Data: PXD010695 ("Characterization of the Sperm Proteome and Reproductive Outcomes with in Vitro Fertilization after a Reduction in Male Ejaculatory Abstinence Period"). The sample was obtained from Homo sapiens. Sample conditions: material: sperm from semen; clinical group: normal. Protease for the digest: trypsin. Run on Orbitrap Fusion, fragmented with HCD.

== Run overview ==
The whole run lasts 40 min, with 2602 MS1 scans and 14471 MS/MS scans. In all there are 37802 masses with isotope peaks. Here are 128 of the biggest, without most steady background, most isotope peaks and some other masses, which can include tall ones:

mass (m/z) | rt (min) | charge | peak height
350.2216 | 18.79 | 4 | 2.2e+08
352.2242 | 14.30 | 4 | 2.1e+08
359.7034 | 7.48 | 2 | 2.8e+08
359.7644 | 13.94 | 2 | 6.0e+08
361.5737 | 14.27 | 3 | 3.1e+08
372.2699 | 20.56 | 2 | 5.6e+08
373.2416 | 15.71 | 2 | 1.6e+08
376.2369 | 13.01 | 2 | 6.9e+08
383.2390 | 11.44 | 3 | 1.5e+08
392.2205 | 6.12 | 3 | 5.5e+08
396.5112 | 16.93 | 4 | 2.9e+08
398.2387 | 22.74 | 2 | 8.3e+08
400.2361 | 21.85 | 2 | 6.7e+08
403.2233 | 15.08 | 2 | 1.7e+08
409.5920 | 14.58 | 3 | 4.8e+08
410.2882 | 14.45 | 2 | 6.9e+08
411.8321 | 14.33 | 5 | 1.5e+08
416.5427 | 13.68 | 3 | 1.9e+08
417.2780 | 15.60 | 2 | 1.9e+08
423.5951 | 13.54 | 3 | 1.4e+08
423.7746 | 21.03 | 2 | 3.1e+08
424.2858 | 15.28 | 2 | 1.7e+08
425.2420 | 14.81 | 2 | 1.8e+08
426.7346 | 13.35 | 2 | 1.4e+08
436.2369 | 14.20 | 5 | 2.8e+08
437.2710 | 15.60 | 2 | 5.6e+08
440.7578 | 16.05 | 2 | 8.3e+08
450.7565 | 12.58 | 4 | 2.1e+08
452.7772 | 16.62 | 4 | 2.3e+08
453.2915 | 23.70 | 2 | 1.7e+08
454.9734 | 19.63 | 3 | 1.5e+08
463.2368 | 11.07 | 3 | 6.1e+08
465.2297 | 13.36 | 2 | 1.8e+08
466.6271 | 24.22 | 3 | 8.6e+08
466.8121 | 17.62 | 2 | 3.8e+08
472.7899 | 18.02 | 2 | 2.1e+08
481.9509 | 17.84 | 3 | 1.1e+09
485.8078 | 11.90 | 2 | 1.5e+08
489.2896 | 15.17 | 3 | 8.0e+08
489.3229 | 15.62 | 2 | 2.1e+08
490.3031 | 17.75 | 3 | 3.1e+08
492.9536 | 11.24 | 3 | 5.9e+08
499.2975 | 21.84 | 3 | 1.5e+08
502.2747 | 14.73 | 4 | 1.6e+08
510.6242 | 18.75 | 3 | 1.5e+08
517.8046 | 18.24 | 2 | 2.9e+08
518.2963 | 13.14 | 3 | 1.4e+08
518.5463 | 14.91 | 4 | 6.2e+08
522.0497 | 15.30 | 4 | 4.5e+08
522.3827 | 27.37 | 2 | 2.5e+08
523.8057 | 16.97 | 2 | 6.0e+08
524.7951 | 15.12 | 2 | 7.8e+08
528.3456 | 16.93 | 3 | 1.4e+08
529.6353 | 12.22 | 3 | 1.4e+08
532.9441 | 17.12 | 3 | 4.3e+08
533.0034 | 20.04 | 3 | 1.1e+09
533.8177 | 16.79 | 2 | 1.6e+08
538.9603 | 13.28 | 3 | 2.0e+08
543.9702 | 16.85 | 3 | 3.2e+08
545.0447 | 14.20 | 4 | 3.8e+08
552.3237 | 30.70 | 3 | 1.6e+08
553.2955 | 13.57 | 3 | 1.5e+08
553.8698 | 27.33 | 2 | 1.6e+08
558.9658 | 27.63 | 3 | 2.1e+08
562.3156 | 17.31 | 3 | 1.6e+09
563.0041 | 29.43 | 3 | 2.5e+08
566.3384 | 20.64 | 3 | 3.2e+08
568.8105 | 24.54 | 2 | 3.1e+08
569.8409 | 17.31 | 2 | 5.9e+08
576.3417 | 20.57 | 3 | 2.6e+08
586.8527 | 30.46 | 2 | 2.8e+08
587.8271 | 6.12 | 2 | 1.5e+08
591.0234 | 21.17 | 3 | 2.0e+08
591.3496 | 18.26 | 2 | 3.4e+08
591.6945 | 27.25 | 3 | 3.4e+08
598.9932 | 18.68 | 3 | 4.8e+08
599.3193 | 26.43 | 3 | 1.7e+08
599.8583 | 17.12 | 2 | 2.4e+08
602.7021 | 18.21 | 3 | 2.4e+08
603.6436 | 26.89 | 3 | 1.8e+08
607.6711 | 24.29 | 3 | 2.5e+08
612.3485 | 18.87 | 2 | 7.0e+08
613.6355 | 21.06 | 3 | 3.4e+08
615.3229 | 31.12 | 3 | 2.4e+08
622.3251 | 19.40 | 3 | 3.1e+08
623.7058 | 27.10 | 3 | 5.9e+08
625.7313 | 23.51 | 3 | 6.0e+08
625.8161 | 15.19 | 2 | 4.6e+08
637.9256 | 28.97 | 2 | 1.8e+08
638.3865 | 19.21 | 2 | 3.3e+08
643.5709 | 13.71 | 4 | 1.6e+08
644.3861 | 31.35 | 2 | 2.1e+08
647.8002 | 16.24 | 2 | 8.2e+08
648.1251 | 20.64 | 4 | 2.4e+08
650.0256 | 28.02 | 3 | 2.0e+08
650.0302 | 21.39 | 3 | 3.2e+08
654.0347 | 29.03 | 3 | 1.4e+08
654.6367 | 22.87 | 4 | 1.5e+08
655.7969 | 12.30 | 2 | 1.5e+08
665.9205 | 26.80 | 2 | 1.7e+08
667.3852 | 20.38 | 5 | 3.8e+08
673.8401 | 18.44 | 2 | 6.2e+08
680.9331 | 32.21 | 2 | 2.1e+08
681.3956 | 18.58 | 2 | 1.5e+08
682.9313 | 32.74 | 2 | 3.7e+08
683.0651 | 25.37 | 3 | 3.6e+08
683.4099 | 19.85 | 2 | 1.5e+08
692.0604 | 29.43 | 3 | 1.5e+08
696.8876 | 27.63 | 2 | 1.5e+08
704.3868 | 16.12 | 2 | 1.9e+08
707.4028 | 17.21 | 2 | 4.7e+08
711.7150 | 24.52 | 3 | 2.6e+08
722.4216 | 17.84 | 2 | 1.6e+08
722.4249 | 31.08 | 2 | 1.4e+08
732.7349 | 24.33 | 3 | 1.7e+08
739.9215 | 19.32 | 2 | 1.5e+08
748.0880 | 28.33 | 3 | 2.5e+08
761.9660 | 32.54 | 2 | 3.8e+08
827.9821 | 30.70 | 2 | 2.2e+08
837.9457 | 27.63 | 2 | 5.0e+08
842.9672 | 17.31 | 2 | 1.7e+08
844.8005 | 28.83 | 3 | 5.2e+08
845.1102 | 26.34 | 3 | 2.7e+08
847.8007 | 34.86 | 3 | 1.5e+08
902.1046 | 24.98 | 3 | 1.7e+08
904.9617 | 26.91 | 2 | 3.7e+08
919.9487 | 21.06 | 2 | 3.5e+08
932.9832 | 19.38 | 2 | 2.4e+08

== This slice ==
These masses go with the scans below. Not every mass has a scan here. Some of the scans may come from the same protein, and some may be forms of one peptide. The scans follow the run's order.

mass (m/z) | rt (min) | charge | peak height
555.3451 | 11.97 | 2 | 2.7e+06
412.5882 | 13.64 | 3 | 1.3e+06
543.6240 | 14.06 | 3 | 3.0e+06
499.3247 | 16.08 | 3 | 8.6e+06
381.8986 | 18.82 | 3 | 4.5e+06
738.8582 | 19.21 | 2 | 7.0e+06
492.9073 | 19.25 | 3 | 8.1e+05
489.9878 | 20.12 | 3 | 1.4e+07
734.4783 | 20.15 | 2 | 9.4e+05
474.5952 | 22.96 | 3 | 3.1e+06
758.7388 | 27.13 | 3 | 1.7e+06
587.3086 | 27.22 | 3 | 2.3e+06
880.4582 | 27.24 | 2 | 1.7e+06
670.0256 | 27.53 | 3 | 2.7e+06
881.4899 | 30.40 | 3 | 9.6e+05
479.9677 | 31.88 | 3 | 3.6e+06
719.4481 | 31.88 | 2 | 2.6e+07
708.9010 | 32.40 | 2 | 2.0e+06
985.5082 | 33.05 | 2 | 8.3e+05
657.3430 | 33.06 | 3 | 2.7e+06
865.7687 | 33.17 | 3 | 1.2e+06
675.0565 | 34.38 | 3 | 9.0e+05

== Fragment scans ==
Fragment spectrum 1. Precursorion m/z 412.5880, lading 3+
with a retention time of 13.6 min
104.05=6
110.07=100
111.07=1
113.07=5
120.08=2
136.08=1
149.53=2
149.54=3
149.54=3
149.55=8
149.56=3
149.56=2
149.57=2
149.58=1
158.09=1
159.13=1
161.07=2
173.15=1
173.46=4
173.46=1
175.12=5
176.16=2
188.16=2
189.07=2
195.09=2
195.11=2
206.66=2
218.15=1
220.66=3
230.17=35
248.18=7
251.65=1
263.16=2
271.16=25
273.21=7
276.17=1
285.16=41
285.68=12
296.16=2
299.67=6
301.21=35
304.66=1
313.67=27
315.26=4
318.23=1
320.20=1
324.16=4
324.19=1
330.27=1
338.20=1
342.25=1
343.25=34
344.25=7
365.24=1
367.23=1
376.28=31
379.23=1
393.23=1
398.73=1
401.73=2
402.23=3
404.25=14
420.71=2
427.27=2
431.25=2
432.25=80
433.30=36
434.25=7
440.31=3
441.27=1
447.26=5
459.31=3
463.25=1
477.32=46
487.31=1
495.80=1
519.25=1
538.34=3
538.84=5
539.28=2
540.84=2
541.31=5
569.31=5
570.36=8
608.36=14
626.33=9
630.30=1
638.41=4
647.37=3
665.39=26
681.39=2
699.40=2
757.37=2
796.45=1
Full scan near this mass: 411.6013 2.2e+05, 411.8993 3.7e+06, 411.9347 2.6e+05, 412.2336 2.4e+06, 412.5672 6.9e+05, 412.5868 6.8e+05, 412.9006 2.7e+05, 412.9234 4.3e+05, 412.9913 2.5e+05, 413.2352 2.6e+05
Top candidate: (tmt)-LPPEHGK(tmt) - probable
From: Golgi-specific brefeldin A-resistance guanine nucleotide exchange factor 1 (GBF1, Q92538) (or a close relative)
Peak identities: 110.07: imm(H), 230.17: tag ion, 285.68: y3++, 315.26: a1+, 324.16: int PPE, 343.25: b1+, 376.28: y1+, 393.23: b5-H2O++, 398.73: y5++, 433.30: y2+, 440.31: b2+, 447.26: y6++, 570.36: y3+, 681.39: y4-H2O+, 699.40: y4+, 796.45: y5+
Likely also present: (tmt)-AMHGMTK(tmt) (3+, m/z 411.90): 432.25: b2+, 477.32: y2+, 569.31: b3+, 608.36: y3+, 626.33: b4+, 665.39: y4+, 757.37: b5+

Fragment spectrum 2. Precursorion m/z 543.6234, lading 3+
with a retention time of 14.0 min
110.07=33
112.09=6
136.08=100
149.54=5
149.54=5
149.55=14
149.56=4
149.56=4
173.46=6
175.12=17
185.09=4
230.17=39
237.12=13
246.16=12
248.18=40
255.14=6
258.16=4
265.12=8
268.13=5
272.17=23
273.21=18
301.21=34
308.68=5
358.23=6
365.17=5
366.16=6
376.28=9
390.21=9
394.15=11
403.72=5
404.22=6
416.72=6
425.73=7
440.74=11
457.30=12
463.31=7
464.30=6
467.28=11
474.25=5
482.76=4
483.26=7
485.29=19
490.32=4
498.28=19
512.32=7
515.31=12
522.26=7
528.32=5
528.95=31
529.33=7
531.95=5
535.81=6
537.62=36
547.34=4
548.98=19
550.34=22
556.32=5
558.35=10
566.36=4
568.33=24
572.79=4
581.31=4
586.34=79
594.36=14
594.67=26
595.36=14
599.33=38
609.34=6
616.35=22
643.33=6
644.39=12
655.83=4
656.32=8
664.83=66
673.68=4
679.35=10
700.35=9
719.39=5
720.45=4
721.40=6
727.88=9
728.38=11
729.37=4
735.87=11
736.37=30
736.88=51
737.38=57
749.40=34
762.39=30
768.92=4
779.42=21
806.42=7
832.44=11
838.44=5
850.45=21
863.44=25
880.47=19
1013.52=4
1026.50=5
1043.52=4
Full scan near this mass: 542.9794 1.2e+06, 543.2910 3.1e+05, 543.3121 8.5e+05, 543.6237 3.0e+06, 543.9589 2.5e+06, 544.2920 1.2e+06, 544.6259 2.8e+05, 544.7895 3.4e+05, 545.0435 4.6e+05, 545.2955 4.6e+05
Top candidate: (tmt)-APSTYTYTSRPR - secure
From: Radial spoke head protein 3 homolog (RSPH3, Q86UC2)
Peak identities: 112.09: imm(R-NH3), 136.08: imm(Y), 175.12: y1+, 185.09: int PS, 230.17: tag ion, 237.12: int TY-CO, 255.14: y2-NH3+, 258.16: y4++, 265.12: int TY, 272.17: y2+, 273.21: a1+, 301.21: b1+, 308.68: y5++, 390.21: y6++, 440.74: y7++, 457.30: a3+, 467.28: b3-H2O+, 485.29: b3+, 498.28: y4-NH3+, 515.31: y4+, 522.26: y8++, 537.62: precursor-H2O+++, 558.35: a4+, 568.33: b4-H2O+, 572.79: y9++, 586.34: b4+, 599.33: y5-NH3+, 616.35: y5+, 655.83: y11-H2O++, 656.32: y11-NH3++, 664.83: y11++, 679.35: b10++, 727.88: b11++, 728.38: b11++ isotope, 749.40: b5+, 762.39: y6-NH3+, 779.42: y6+, 832.44: b6-H2O+, 850.45: b6+, 863.44: y7-NH3+, 880.47: y7+, 1013.52: b7+, 1026.50: y8-NH3+, 1043.52: y8+

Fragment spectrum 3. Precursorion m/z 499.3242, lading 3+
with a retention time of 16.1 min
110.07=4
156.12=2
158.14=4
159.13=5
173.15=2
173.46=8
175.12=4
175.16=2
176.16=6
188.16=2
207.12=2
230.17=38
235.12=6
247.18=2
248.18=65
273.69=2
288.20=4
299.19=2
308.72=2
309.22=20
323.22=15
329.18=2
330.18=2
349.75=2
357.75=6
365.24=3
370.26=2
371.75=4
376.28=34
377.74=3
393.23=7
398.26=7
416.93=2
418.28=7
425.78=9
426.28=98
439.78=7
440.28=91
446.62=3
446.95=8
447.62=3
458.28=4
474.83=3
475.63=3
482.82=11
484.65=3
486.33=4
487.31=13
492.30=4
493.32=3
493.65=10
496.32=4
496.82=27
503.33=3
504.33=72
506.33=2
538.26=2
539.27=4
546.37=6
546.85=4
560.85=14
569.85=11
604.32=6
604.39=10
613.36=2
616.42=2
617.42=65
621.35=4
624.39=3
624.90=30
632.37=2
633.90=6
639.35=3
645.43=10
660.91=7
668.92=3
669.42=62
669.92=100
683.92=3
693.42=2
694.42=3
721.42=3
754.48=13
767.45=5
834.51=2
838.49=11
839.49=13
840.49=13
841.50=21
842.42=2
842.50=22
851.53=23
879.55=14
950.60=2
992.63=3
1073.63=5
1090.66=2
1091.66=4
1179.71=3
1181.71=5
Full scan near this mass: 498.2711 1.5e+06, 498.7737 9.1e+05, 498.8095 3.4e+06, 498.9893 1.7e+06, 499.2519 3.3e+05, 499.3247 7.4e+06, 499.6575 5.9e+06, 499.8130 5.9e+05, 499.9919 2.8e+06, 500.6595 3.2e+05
Top candidate: no reliable match

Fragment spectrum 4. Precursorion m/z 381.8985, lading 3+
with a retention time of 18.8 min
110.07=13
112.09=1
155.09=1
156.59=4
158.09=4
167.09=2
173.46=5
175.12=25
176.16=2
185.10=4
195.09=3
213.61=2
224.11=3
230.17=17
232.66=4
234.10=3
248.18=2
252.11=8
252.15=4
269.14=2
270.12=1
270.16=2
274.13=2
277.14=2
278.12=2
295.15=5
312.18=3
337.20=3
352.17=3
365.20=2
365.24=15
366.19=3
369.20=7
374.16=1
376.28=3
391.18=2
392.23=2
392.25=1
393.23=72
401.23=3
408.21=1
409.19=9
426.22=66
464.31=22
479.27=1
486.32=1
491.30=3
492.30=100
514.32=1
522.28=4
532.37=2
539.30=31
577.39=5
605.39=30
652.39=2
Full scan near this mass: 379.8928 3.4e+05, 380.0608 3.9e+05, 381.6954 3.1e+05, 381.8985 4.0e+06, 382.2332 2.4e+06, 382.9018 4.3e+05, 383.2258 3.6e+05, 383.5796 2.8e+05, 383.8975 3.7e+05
Top candidate: (tmt)-YVILGGHR - secure
From: Glutamate carboxypeptidase 2 (FOLH1, Q04609) (or a close relative)
Peak identities: 110.07: imm(H), 112.09: imm(R-NH3), 156.59: y2++, 158.09: y1-NH3+, 167.09: int GH-CO, 175.12: y1+, 185.10: y3++, 195.09: int GH, 213.61: y4++, 230.17: tag ion, 252.11: int GGH, 270.16: y5++, 295.15: y2-NH3+, 312.18: y2+, 352.17: y3-NH3+, 365.20: int LGGH, 365.24: a1+, 369.20: y3+, 393.23: b1+, 408.21: y4-H2O+, 409.19: y4-NH3+, 426.22: y4+, 464.31: a2+, 492.30: b2+, 522.28: y5-NH3+, 539.30: y5+, 577.39: a3+, 605.39: b3+, 652.39: y6+

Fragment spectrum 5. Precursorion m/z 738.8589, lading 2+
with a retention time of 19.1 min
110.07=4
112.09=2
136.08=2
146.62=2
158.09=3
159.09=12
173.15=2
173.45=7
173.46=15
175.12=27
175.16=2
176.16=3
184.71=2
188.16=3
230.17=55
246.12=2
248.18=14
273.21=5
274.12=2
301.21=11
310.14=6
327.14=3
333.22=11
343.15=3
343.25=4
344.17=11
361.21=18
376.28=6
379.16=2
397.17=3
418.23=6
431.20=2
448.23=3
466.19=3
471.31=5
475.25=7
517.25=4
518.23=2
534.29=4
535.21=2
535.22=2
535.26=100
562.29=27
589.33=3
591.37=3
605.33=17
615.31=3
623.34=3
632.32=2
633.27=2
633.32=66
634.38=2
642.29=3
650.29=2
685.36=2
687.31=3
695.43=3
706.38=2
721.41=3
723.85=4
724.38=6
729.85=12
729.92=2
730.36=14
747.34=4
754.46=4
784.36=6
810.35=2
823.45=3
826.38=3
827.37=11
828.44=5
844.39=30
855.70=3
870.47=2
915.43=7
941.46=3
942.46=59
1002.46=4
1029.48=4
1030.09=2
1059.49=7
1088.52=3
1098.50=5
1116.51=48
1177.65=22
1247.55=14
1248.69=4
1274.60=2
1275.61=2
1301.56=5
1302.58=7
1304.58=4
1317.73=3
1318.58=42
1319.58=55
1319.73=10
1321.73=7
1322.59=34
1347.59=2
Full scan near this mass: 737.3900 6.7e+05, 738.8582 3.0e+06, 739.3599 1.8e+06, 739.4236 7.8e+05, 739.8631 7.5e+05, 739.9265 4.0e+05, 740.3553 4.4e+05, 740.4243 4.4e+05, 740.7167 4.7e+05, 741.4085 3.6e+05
Top candidate: (tmt)-MGGSAPPDSSWR - secure
From: Glutamate carboxypeptidase 2 (FOLH1, Q04609) (or a close relative)
Peak identities: 112.09: imm(R-NH3), 158.09: y1-NH3+, 159.09: imm(W), 175.12: y1+, 230.17: tag ion, 246.12: int SW-CO, 274.12: int SW, 310.14: int PPD, 333.22: a1+, 344.17: y2-NH3+, 361.21: b1+, 397.17: int PPDS, 418.23: b2+, 431.20: y3-NH3+, 448.23: y3+, 475.25: b3+, 517.25: y4-H2O+, 518.23: y4-NH3+, 534.29: a4+, 535.26: y4+, 562.29: b4+, 605.33: a5+, 615.31: b5-H2O+, 633.32: b5+, 650.29: y5+, 729.85: precursor-H2O++, 747.34: y6+, 826.38: y7-H2O+, 827.37: y7-NH3+, 844.39: y7+, 915.43: y8+, 942.46: b8+, 1002.46: y9+, 1029.48: b9+, 1059.49: y10+, 1088.52: a10+, 1098.50: b10-H2O+, 1116.51: b10+

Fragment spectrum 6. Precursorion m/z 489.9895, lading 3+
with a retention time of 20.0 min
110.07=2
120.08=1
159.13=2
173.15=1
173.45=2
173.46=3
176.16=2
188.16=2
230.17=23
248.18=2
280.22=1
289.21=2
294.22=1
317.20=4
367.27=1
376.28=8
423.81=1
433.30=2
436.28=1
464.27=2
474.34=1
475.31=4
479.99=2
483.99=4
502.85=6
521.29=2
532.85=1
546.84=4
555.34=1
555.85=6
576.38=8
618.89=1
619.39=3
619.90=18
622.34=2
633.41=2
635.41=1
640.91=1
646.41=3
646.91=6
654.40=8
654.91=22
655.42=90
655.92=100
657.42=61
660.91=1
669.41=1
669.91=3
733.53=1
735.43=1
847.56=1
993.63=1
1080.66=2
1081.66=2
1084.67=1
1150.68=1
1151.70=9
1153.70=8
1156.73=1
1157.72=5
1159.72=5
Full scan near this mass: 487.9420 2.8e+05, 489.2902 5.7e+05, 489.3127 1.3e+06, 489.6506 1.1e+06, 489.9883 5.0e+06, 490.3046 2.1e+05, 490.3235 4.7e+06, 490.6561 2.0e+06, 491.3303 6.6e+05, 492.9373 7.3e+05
Top candidate: (tmt)-SFGTLK(tmt)K(tmt) - probable
From: Glutamate carboxypeptidase 2 (FOLH1, Q04609) (or a close relative)
Peak identities: 120.08: imm(F), 230.17: tag ion, 289.21: a1+, 317.20: b1+, 367.27: y2++, 376.28: y1+, 423.81: y3++, 436.28: a2+, 464.27: b2+, 474.34: y4++, 483.99: precursor-H2O+++, 502.85: y5++, 521.29: b3+, 546.84: b6++, 576.38: y6++, 622.34: b4+, 733.53: y2+, 735.43: b5+

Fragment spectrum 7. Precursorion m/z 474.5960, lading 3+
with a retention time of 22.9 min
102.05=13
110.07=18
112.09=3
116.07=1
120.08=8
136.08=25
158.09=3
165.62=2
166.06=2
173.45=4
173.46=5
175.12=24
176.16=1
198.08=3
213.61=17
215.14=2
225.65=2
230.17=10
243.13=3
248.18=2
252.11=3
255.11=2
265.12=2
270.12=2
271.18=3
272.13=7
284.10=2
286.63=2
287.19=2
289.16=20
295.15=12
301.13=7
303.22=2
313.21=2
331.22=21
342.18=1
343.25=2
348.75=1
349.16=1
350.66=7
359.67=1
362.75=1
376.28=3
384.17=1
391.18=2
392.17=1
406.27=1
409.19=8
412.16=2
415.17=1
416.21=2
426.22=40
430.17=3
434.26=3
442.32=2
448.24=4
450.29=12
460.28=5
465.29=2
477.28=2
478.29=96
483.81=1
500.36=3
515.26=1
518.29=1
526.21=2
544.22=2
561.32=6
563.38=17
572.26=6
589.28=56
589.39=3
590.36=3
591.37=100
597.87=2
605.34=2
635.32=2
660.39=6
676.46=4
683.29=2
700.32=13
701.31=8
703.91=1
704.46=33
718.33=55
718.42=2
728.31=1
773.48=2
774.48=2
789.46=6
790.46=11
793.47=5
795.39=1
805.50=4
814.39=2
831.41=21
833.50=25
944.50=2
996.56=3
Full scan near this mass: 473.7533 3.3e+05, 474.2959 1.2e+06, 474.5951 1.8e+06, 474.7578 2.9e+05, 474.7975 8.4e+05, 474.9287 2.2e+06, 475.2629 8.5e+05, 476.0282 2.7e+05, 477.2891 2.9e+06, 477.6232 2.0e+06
Top candidate: (tmt)-TFLLEYHNR - secure
From: Sorting nexin-6 (SNX6, Q9UNH7)
Peak identities: 102.05: imm(E), 110.07: imm(H), 112.09: imm(R-NH3), 120.08: imm(F), 136.08: imm(Y), 158.09: y1-NH3+, 175.12: y1+, 213.61: y3++, 215.14: int LE-CO, 230.17: tag ion, 243.13: int LE, 252.11: int HN, 272.13: y2-NH3+, 286.63: y4-NH3++, 289.16: y2+, 295.15: y4++, 301.13: int YH, 303.22: a1+, 331.22: b1+, 350.66: y5-H2O++, 359.67: y5++, 409.19: y3-NH3+, 412.16: int EYH-H2O, 415.17: int YHN, 416.21: y6++, 426.22: y3+, 430.17: int EYH, 450.29: a2+, 460.28: b2-H2O+, 478.29: b2+, 544.22: int EYHN, 563.38: a3+, 572.26: y4-NH3+, 589.28: y4+, 591.37: b3+, 676.46: a4+, 700.32: y5-H2O+, 704.46: b4+, 718.33: y5+, 805.50: a5+, 814.39: y6-NH3+, 831.41: y6+, 833.50: b5+, 944.50: y7+, 996.56: b6+

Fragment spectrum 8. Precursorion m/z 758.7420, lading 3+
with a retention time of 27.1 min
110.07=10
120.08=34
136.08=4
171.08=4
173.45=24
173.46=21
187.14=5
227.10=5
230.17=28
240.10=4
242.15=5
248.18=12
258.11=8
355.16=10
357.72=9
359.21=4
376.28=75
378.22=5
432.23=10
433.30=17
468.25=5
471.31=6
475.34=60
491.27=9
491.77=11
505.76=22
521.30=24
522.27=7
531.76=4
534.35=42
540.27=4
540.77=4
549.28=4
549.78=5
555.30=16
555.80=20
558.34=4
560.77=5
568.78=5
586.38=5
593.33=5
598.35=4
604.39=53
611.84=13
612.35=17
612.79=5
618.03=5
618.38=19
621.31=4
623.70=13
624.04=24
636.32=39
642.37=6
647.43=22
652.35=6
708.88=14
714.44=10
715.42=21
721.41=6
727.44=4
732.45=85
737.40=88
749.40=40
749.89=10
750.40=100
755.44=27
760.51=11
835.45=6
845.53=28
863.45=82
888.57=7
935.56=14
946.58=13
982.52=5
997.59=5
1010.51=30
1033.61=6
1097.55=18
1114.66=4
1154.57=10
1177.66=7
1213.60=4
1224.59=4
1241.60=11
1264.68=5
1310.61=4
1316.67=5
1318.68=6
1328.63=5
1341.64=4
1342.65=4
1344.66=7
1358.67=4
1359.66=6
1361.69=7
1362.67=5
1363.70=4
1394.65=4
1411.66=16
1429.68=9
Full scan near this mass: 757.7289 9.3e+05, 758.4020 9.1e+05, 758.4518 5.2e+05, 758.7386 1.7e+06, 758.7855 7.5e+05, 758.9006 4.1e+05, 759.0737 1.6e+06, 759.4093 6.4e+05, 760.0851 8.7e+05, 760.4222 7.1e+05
Top candidate: (tmt)-EYNLNFSGSSTIQEVK(tmt) - secure
From: FAS-associated factor 1 (FAF1, Q9UNN5)
Peak identities: 120.08: imm(F), 136.08: imm(Y), 230.17: tag ion, 240.10: int QE-H2O, 242.15: int IQ, 258.11: int QE, 357.72: y4-H2O++, 359.21: b1+, 376.28: y1+, 475.34: y2+, 522.27: b2+, 586.38: y3-H2O+, 604.39: y3+, 636.32: b3+, 714.44: y4-H2O+, 715.42: y4-NH3+, 721.41: a4+, 732.45: y4+, 749.40: b4+, 835.45: a5+, 845.53: y5+, 863.45: b5+, 946.58: y6+, 982.52: a6+, 1010.51: b6+, 1033.61: y7+, 1097.55: b7+, 1154.57: b8+, 1177.66: y9+, 1213.60: a9+, 1241.60: b9+, 1264.68: y10+, 1310.61: b10-H2O+, 1328.63: b10+, 1411.66: b11-H2O+, 1429.68: b11+

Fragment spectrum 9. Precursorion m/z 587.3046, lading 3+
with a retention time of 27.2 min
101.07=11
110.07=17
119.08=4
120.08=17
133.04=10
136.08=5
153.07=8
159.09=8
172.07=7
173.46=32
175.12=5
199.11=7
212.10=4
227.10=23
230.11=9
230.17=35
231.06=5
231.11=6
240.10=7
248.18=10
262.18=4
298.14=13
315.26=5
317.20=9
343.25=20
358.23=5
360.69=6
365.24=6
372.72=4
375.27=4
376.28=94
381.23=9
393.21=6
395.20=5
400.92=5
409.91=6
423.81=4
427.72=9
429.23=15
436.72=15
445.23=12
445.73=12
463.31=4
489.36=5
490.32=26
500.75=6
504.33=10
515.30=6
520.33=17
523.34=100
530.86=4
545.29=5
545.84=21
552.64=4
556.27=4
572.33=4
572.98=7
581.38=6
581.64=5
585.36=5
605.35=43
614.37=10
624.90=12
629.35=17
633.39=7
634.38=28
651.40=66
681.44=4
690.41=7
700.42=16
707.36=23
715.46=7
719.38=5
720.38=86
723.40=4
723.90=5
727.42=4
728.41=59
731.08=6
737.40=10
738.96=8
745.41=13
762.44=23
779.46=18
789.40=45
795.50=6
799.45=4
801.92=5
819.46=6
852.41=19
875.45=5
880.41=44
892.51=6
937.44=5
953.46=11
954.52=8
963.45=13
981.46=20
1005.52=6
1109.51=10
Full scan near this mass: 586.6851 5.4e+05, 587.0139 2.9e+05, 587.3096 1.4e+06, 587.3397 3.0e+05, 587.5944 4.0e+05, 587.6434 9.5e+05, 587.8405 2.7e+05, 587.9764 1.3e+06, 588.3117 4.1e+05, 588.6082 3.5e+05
Top candidate: (tmt)-LFDDC(cam)TQQFK(tmt) - secure
From: Serine/threonine-protein phosphatase 2A 56 kDa regulatory subunit gamma isoform (PPP2R5C, Q13362)
Peak identities: 101.07: imm(Q), 120.08: imm(F), 133.04: imm(C(cam)), 212.10: int TQ-H2O, 230.11: int TQ, 230.17: tag ion, 231.06: int DD, 262.18: y2++, 315.26: a1+, 343.25: b1+, 376.28: y1+, 490.32: b2+, 523.34: y2+, 605.35: b3+, 633.39: y3-H2O+, 634.38: y3-NH3+, 651.40: y3+, 720.38: b4+, 762.44: y4-NH3+, 779.46: y4+, 852.41: a5+, 880.41: b5+, 953.46: a6+, 963.45: b6-H2O+, 981.46: b6+, 1109.51: b7+

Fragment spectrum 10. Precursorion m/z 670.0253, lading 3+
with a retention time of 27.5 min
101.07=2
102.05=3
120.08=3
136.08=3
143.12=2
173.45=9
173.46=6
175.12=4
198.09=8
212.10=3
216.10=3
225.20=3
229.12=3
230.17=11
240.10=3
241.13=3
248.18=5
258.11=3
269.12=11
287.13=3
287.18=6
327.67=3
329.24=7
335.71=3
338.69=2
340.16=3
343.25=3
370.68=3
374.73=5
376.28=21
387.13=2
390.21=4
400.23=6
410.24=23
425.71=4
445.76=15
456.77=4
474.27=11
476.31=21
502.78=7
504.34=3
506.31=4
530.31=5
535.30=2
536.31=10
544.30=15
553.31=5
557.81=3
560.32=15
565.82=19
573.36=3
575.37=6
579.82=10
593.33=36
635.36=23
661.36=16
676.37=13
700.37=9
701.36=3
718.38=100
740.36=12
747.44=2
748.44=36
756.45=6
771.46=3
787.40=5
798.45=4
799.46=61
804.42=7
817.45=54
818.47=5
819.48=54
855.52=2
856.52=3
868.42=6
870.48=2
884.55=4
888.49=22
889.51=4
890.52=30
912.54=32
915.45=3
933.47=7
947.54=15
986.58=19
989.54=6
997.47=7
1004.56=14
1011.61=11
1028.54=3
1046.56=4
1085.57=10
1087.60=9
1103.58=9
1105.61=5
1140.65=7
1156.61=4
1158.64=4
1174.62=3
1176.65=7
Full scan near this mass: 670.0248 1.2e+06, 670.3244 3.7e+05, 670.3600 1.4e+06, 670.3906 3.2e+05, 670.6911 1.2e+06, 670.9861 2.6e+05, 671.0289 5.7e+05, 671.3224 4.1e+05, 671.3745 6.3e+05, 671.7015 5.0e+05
Top candidate: (tmt)-VFPPEIVEQM(ox)GC(cam)K(tmt) - secure
From: Vesicle-fusing ATPase (NSF, P46459)
Peak identities: 101.07: imm(Q), 102.05: imm(E), 120.08: imm(F), 230.17: tag ion, 329.24: b1+, 338.69: y4-CH4SO++, 370.68: y4++, 376.28: y1+, 476.31: b2+, 536.31: y2+, 573.36: b3+, 593.33: y3+, 676.37: y4-CH4SO+, 740.36: y4+, 771.46: a5+, 799.46: b5+, 804.42: y5-CH4SO+, 868.42: y5+, 884.55: a6+, 912.54: b6+, 933.47: y6-CH4SO+, 997.47: y6+, 1011.61: b7+, 1140.65: b8+

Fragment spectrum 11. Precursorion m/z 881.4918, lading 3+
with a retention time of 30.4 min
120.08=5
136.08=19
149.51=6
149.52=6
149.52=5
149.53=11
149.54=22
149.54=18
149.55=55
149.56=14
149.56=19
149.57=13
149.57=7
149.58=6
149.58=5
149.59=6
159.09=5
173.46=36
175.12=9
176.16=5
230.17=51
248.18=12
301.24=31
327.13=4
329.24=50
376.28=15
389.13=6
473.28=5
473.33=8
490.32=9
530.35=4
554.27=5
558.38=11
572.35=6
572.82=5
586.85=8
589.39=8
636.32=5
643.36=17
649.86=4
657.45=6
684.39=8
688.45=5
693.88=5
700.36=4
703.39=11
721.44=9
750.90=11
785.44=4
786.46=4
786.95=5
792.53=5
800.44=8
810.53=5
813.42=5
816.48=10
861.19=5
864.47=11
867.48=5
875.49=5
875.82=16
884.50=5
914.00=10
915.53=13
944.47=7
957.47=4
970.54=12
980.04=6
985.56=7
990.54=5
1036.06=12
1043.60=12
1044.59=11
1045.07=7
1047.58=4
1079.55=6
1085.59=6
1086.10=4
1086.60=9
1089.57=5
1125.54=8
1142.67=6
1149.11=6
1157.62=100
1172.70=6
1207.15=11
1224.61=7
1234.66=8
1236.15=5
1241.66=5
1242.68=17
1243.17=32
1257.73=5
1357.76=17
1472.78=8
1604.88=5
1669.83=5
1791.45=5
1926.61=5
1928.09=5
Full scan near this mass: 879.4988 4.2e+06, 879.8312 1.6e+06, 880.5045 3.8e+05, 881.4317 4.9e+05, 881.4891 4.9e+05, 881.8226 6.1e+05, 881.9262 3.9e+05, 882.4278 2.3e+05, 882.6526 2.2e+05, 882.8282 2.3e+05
Top candidate: (tmt)-VPEEEK(tmt)DTNVQVLMVLGAGR - secure
From: Protein arginine N-methyltransferase 5 (PRMT5, O14744)
Peak identities: 175.12: y1+, 230.17: tag ion, 301.24: a1+, 329.24: b1+, 473.28: y5+, 572.35: y6+, 643.36: b7++, 684.39: b4+, 693.88: b8++, 703.39: y7+, 750.90: b9++, 800.44: b10++, 813.42: b5+, 816.48: y8+, 864.47: b11++, 875.49: precursor-H2O+++, 875.82: precursor-NH3+++, 914.00: b12++, 915.53: y9+, 957.47: int PEEEK(tmt)D, 970.54: b13++, 980.04: y16++, 1036.06: b14++, 1043.60: y10+, 1085.59: b15++, 1142.67: y11+, 1149.11: y19-NH3++, 1157.62: y19++, 1234.66: b19++, 1357.76: y13+, 1472.78: y14+

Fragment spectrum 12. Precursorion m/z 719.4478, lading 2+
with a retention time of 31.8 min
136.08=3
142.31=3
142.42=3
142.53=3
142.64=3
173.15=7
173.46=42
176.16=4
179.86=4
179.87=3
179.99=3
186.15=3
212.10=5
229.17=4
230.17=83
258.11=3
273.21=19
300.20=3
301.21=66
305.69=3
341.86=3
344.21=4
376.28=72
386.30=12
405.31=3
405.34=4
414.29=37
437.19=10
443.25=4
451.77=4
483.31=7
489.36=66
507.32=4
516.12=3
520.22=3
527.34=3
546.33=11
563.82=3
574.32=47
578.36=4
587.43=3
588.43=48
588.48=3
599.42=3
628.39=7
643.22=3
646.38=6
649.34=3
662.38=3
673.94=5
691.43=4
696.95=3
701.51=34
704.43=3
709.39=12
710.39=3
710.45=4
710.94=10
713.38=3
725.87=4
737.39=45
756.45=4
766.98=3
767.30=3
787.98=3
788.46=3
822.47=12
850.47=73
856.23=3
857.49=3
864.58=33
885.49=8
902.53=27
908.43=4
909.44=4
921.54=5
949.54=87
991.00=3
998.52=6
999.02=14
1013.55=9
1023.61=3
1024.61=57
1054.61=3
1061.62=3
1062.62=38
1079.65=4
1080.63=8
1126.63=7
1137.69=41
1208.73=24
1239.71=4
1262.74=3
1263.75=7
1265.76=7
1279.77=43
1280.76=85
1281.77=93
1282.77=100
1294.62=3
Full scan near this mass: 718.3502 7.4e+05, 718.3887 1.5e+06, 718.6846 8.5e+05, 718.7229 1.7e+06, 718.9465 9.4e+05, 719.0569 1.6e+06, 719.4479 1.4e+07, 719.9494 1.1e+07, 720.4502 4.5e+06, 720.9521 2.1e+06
Top candidate: (tmt)-ALC(cam)YLVLK(tmt) - secure
From: Mitochondrial import receptor subunit TOM34 (TOMM34, Q15785)
Peak identities: 136.08: imm(Y), 230.17: tag ion, 273.21: a1+, 301.21: b1+, 376.28: y1+, 386.30: a2+, 414.29: b2+, 437.19: int LC(cam)Y, 489.36: y2+, 546.33: a3+, 574.32: b3+, 588.43: y3+, 701.51: y4+, 709.39: a4+, 710.45: precursor-H2O++, 737.39: b4+, 822.47: a5+, 850.47: b5+, 864.58: y5+, 921.54: a6+, 949.54: b6+, 1024.61: y6+, 1062.62: b7+, 1137.69: y7+

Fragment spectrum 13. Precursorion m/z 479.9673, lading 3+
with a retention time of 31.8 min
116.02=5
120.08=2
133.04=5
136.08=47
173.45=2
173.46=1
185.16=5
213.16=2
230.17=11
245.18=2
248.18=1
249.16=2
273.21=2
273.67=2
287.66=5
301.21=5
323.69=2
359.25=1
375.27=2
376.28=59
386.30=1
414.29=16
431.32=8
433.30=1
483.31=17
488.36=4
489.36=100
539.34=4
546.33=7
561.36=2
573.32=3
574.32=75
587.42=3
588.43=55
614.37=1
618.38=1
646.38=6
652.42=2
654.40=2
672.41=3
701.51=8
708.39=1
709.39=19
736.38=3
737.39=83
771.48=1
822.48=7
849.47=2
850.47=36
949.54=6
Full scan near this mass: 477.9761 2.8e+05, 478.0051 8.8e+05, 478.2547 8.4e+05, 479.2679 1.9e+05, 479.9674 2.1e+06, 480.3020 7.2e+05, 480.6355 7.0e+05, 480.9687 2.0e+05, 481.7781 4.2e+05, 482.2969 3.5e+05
The same neutral mass as scan 12, at another charge and at about the same time. Shared peaks include scan 12's b3+, b4+, b5+, b6+, y1+, y2+, y3+ and y4+.
Top candidate: (tmt)-ALC(cam)YLVLK(tmt) - secure
From: Mitochondrial import receptor subunit TOM34 (TOMM34, Q15785)
Peak identities: 133.04: imm(C(cam)), 136.08: imm(Y), 185.16: int LV-CO, 213.16: int LV, 230.17: tag ion, 245.18: y2++, 273.21: a1+, 301.21: b1+, 359.25: y1-NH3+, 376.28: y1+, 386.30: a2+, 414.29: b2+, 489.36: y2+, 546.33: a3+, 574.32: b3+, 588.43: y3+, 701.51: y4+, 709.39: a4+, 737.39: b4+, 822.48: a5+, 850.47: b5+, 949.54: b6+

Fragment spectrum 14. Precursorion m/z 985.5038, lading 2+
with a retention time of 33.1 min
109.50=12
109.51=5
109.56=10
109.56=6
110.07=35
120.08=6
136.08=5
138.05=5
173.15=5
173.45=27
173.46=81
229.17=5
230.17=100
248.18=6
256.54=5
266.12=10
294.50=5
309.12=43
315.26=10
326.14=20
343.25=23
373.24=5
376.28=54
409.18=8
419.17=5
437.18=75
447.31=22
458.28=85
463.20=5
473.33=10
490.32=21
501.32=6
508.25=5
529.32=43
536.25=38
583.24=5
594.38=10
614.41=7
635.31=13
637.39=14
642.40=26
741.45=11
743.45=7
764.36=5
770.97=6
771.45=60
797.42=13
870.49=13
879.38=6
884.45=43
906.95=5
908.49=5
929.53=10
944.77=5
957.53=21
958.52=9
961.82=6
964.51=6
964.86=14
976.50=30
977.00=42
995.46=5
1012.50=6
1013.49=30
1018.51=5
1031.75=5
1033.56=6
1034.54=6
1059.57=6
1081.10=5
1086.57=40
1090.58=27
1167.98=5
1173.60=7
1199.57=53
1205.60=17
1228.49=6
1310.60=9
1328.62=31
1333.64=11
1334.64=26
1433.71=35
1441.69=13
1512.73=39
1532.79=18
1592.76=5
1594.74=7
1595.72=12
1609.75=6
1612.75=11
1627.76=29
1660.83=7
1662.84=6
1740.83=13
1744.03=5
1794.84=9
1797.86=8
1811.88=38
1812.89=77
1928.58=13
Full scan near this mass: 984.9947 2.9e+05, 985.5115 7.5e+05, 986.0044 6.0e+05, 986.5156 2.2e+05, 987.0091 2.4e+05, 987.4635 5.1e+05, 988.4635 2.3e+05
Top candidate: (tmt)-LDALEWESC(cam)FNK(tmt) - secure
From: Golgi-specific brefeldin A-resistance guanine nucleotide exchange factor 1 (GBF1, Q92538)
Peak identities: 120.08: imm(F), 230.17: tag ion, 315.26: a1+, 343.25: b1+, 376.28: y1+, 458.28: b2+, 490.32: y2+, 501.32: a3+, 529.32: b3+, 614.41: a4+, 637.39: y3+, 642.40: b4+, 743.45: a5+, 771.45: b5+, 797.42: y4+, 884.45: y5+, 929.53: a6+, 957.53: b6+, 976.50: precursor-H2O++, 977.00: precursor-NH3++, 1013.49: y6+, 1086.57: b7+, 1173.60: b8+, 1199.57: y7+, 1310.60: y8-H2O+, 1328.62: y8+, 1333.64: b9+, 1441.69: y9+, 1512.73: y10+, 1594.74: b11+, 1609.75: y11-H2O+, 1627.76: y11+

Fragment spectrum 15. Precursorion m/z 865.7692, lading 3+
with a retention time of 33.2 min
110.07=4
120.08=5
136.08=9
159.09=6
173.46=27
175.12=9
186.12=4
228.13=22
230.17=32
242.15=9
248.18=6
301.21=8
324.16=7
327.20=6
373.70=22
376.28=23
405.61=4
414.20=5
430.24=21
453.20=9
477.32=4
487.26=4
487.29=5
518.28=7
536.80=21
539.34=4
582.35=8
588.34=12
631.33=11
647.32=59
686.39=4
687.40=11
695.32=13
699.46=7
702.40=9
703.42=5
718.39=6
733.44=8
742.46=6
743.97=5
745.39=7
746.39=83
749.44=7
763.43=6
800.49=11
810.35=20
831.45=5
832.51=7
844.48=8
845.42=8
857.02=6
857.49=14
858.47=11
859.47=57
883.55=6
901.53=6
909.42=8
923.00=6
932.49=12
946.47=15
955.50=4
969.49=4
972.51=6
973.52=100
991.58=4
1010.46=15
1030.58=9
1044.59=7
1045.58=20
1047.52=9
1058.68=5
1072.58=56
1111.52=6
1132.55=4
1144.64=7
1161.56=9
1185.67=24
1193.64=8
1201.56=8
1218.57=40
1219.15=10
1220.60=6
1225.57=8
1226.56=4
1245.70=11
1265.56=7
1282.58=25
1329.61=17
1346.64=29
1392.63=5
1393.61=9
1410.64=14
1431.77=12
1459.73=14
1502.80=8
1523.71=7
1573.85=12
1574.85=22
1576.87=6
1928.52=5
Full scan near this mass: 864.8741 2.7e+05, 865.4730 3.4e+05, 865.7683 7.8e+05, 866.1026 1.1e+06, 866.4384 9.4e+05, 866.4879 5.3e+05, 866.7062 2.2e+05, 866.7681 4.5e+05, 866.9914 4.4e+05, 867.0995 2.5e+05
Top candidate: (tmt)-SSNEVLNVIQGNTTVDELM(ox)MR - uncertain or (tmt)-SSNEVLNVIQGNTTVDELMM(ox)R - uncertain
Localization is not certain.
From: FAS-associated factor 1 (FAF1, Q9UNN5)
Peak identities for the first candidate: 175.12: y1+, 228.13: int LN, 230.17: tag ion, 242.15: int IQ, 327.20: int VLN, 453.20: y3+, 518.28: b3+, 631.33: y5-CH4SO+, 647.32: b4+, 695.32: y5+, 718.39: a5+, 746.39: b5+, 810.35: y6+, 845.42: y7-CH4SO+, 859.47: b6+, 909.42: y7+, 946.47: y8-CH4SO+, 973.52: b7+, 1010.46: y8+, 1044.59: a8+, 1047.52: y9-CH4SO+, 1072.58: b8+, 1161.56: y10-CH4SO+, 1185.67: b9+, 1218.57: y11-CH4SO+, 1265.56: y11-NH3+, 1282.58: y11+, 1346.64: y12-CH4SO+, 1392.63: y12-H2O+, 1393.61: y12-NH3+, 1410.64: y12+, 1459.73: y13-CH4SO+, 1523.71: y13+

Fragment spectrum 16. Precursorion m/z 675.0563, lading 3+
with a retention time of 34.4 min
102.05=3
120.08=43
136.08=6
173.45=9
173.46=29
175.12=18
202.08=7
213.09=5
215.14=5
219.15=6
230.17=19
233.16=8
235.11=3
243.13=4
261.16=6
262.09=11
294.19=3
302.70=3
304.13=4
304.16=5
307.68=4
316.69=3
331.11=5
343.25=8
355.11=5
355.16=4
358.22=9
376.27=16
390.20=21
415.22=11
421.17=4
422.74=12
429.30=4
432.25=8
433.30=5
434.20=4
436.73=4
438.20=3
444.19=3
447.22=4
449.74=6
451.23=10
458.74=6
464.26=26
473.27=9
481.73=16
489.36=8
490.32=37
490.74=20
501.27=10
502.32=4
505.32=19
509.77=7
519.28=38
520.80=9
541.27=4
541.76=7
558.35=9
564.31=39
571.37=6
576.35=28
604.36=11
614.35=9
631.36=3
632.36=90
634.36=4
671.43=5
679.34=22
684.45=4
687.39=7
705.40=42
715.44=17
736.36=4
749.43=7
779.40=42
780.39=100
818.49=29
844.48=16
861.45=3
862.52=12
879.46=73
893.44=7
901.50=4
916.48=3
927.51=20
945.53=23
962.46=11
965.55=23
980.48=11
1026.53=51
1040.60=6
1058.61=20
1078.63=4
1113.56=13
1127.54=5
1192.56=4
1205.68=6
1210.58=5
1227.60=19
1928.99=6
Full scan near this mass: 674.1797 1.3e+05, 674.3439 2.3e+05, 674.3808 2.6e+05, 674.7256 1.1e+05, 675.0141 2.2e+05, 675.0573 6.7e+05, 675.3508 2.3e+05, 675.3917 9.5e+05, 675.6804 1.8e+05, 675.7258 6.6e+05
Top candidate: (tmt)-LFPQETLFLEAK(tmt)E - secure
From: FAS-associated factor 1 (FAF1, Q9UNN5)
Peak identities: 102.05: imm(E), 120.08: imm(F), 230.17: tag ion, 343.25: b1+, 355.16: int PQE, 390.20: int FLE, 490.32: b2+, 505.32: y2+, 558.35: y3-H2O+, 576.35: y3+, 671.43: int LEAK(tmt), 687.39: y4-H2O+, 705.40: y4+, 715.44: b4+, 818.49: y5+, 844.48: b5+, 927.51: b6-H2O+, 945.53: b6+, 965.55: y6+, 1040.60: b7-H2O+, 1058.61: b7+, 1078.63: y7+, 1205.68: b8+

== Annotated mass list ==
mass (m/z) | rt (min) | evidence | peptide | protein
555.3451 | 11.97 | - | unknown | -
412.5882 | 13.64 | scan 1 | (tmt)-LPPEHGK(tmt) | GBF1 (or a close relative)
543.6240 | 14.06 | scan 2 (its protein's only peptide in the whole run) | (tmt)-APSTYTYTSRPR | RSPH3 (rests on one peptide)
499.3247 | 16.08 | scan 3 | unknown | -
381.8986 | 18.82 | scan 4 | (tmt)-YVILGGHR | FOLH1 (or a close relative)
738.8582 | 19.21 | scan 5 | (tmt)-MGGSAPPDSSWR | FOLH1 (or a close relative)
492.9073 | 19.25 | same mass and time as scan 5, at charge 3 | (tmt)-MGGSAPPDSSWR | FOLH1 (or a close relative)
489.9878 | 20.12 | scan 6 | (tmt)-SFGTLK(tmt)K(tmt) | FOLH1 (or a close relative)
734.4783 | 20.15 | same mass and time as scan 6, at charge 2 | (tmt)-SFGTLK(tmt)K(tmt) | FOLH1 (or a close relative)
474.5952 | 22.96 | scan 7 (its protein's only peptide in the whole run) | (tmt)-TFLLEYHNR | SNX6 (rests on one peptide)
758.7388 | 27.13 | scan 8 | (tmt)-EYNLNFSGSSTIQEVK(tmt) | FAF1
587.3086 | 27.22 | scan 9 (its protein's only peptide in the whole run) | (tmt)-LFDDC(cam)TQQFK(tmt) | PPP2R5C (rests on one peptide)
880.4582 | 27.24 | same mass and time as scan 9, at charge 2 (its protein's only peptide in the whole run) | (tmt)-LFDDC(cam)TQQFK(tmt) | PPP2R5C (rests on one peptide)
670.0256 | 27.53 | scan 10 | (tmt)-VFPPEIVEQM(ox)GC(cam)K(tmt) | NSF
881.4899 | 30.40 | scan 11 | (tmt)-VPEEEK(tmt)DTNVQVLMVLGAGR | PRMT5
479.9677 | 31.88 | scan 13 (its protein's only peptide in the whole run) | (tmt)-ALC(cam)YLVLK(tmt) | TOMM34 (rests on one peptide)
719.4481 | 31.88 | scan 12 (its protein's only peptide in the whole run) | (tmt)-ALC(cam)YLVLK(tmt) | TOMM34 (rests on one peptide)
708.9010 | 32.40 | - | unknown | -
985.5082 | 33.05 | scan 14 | (tmt)-LDALEWESC(cam)FNK(tmt) | GBF1
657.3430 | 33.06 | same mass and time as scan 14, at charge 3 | (tmt)-LDALEWESC(cam)FNK(tmt) | GBF1
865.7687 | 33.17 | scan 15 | (tmt)-SSNEVLNVIQGNTTVDELM(ox)MR (site uncertain) | FAF1
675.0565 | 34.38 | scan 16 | (tmt)-LFPQETLFLEAK(tmt)E | FAF1

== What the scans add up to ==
- Scans 1 and 14: 2 peptides of Golgi-specific brefeldin A-resistance guanine nucleotide exchange factor 1 (GBF1, Q92538). These scans cover residues 653-659 and 1581-1592 of its 1860 residues. 1 of the peptides could also come from a close relative.
- Scans 4, 5 and 6: 3 peptides of Glutamate carboxypeptidase 2 (FOLH1, Q04609). These scans cover residues 309-320, 371-378 and 401-407 of its 750 residues. Each could also come from a close relative.
- Scans 8, 15 and 16: 3 peptides of FAS-associated factor 1 (FAF1, Q9UNN5). These scans cover residues 206-221, 459-479 and 638-650 of its 650 residues.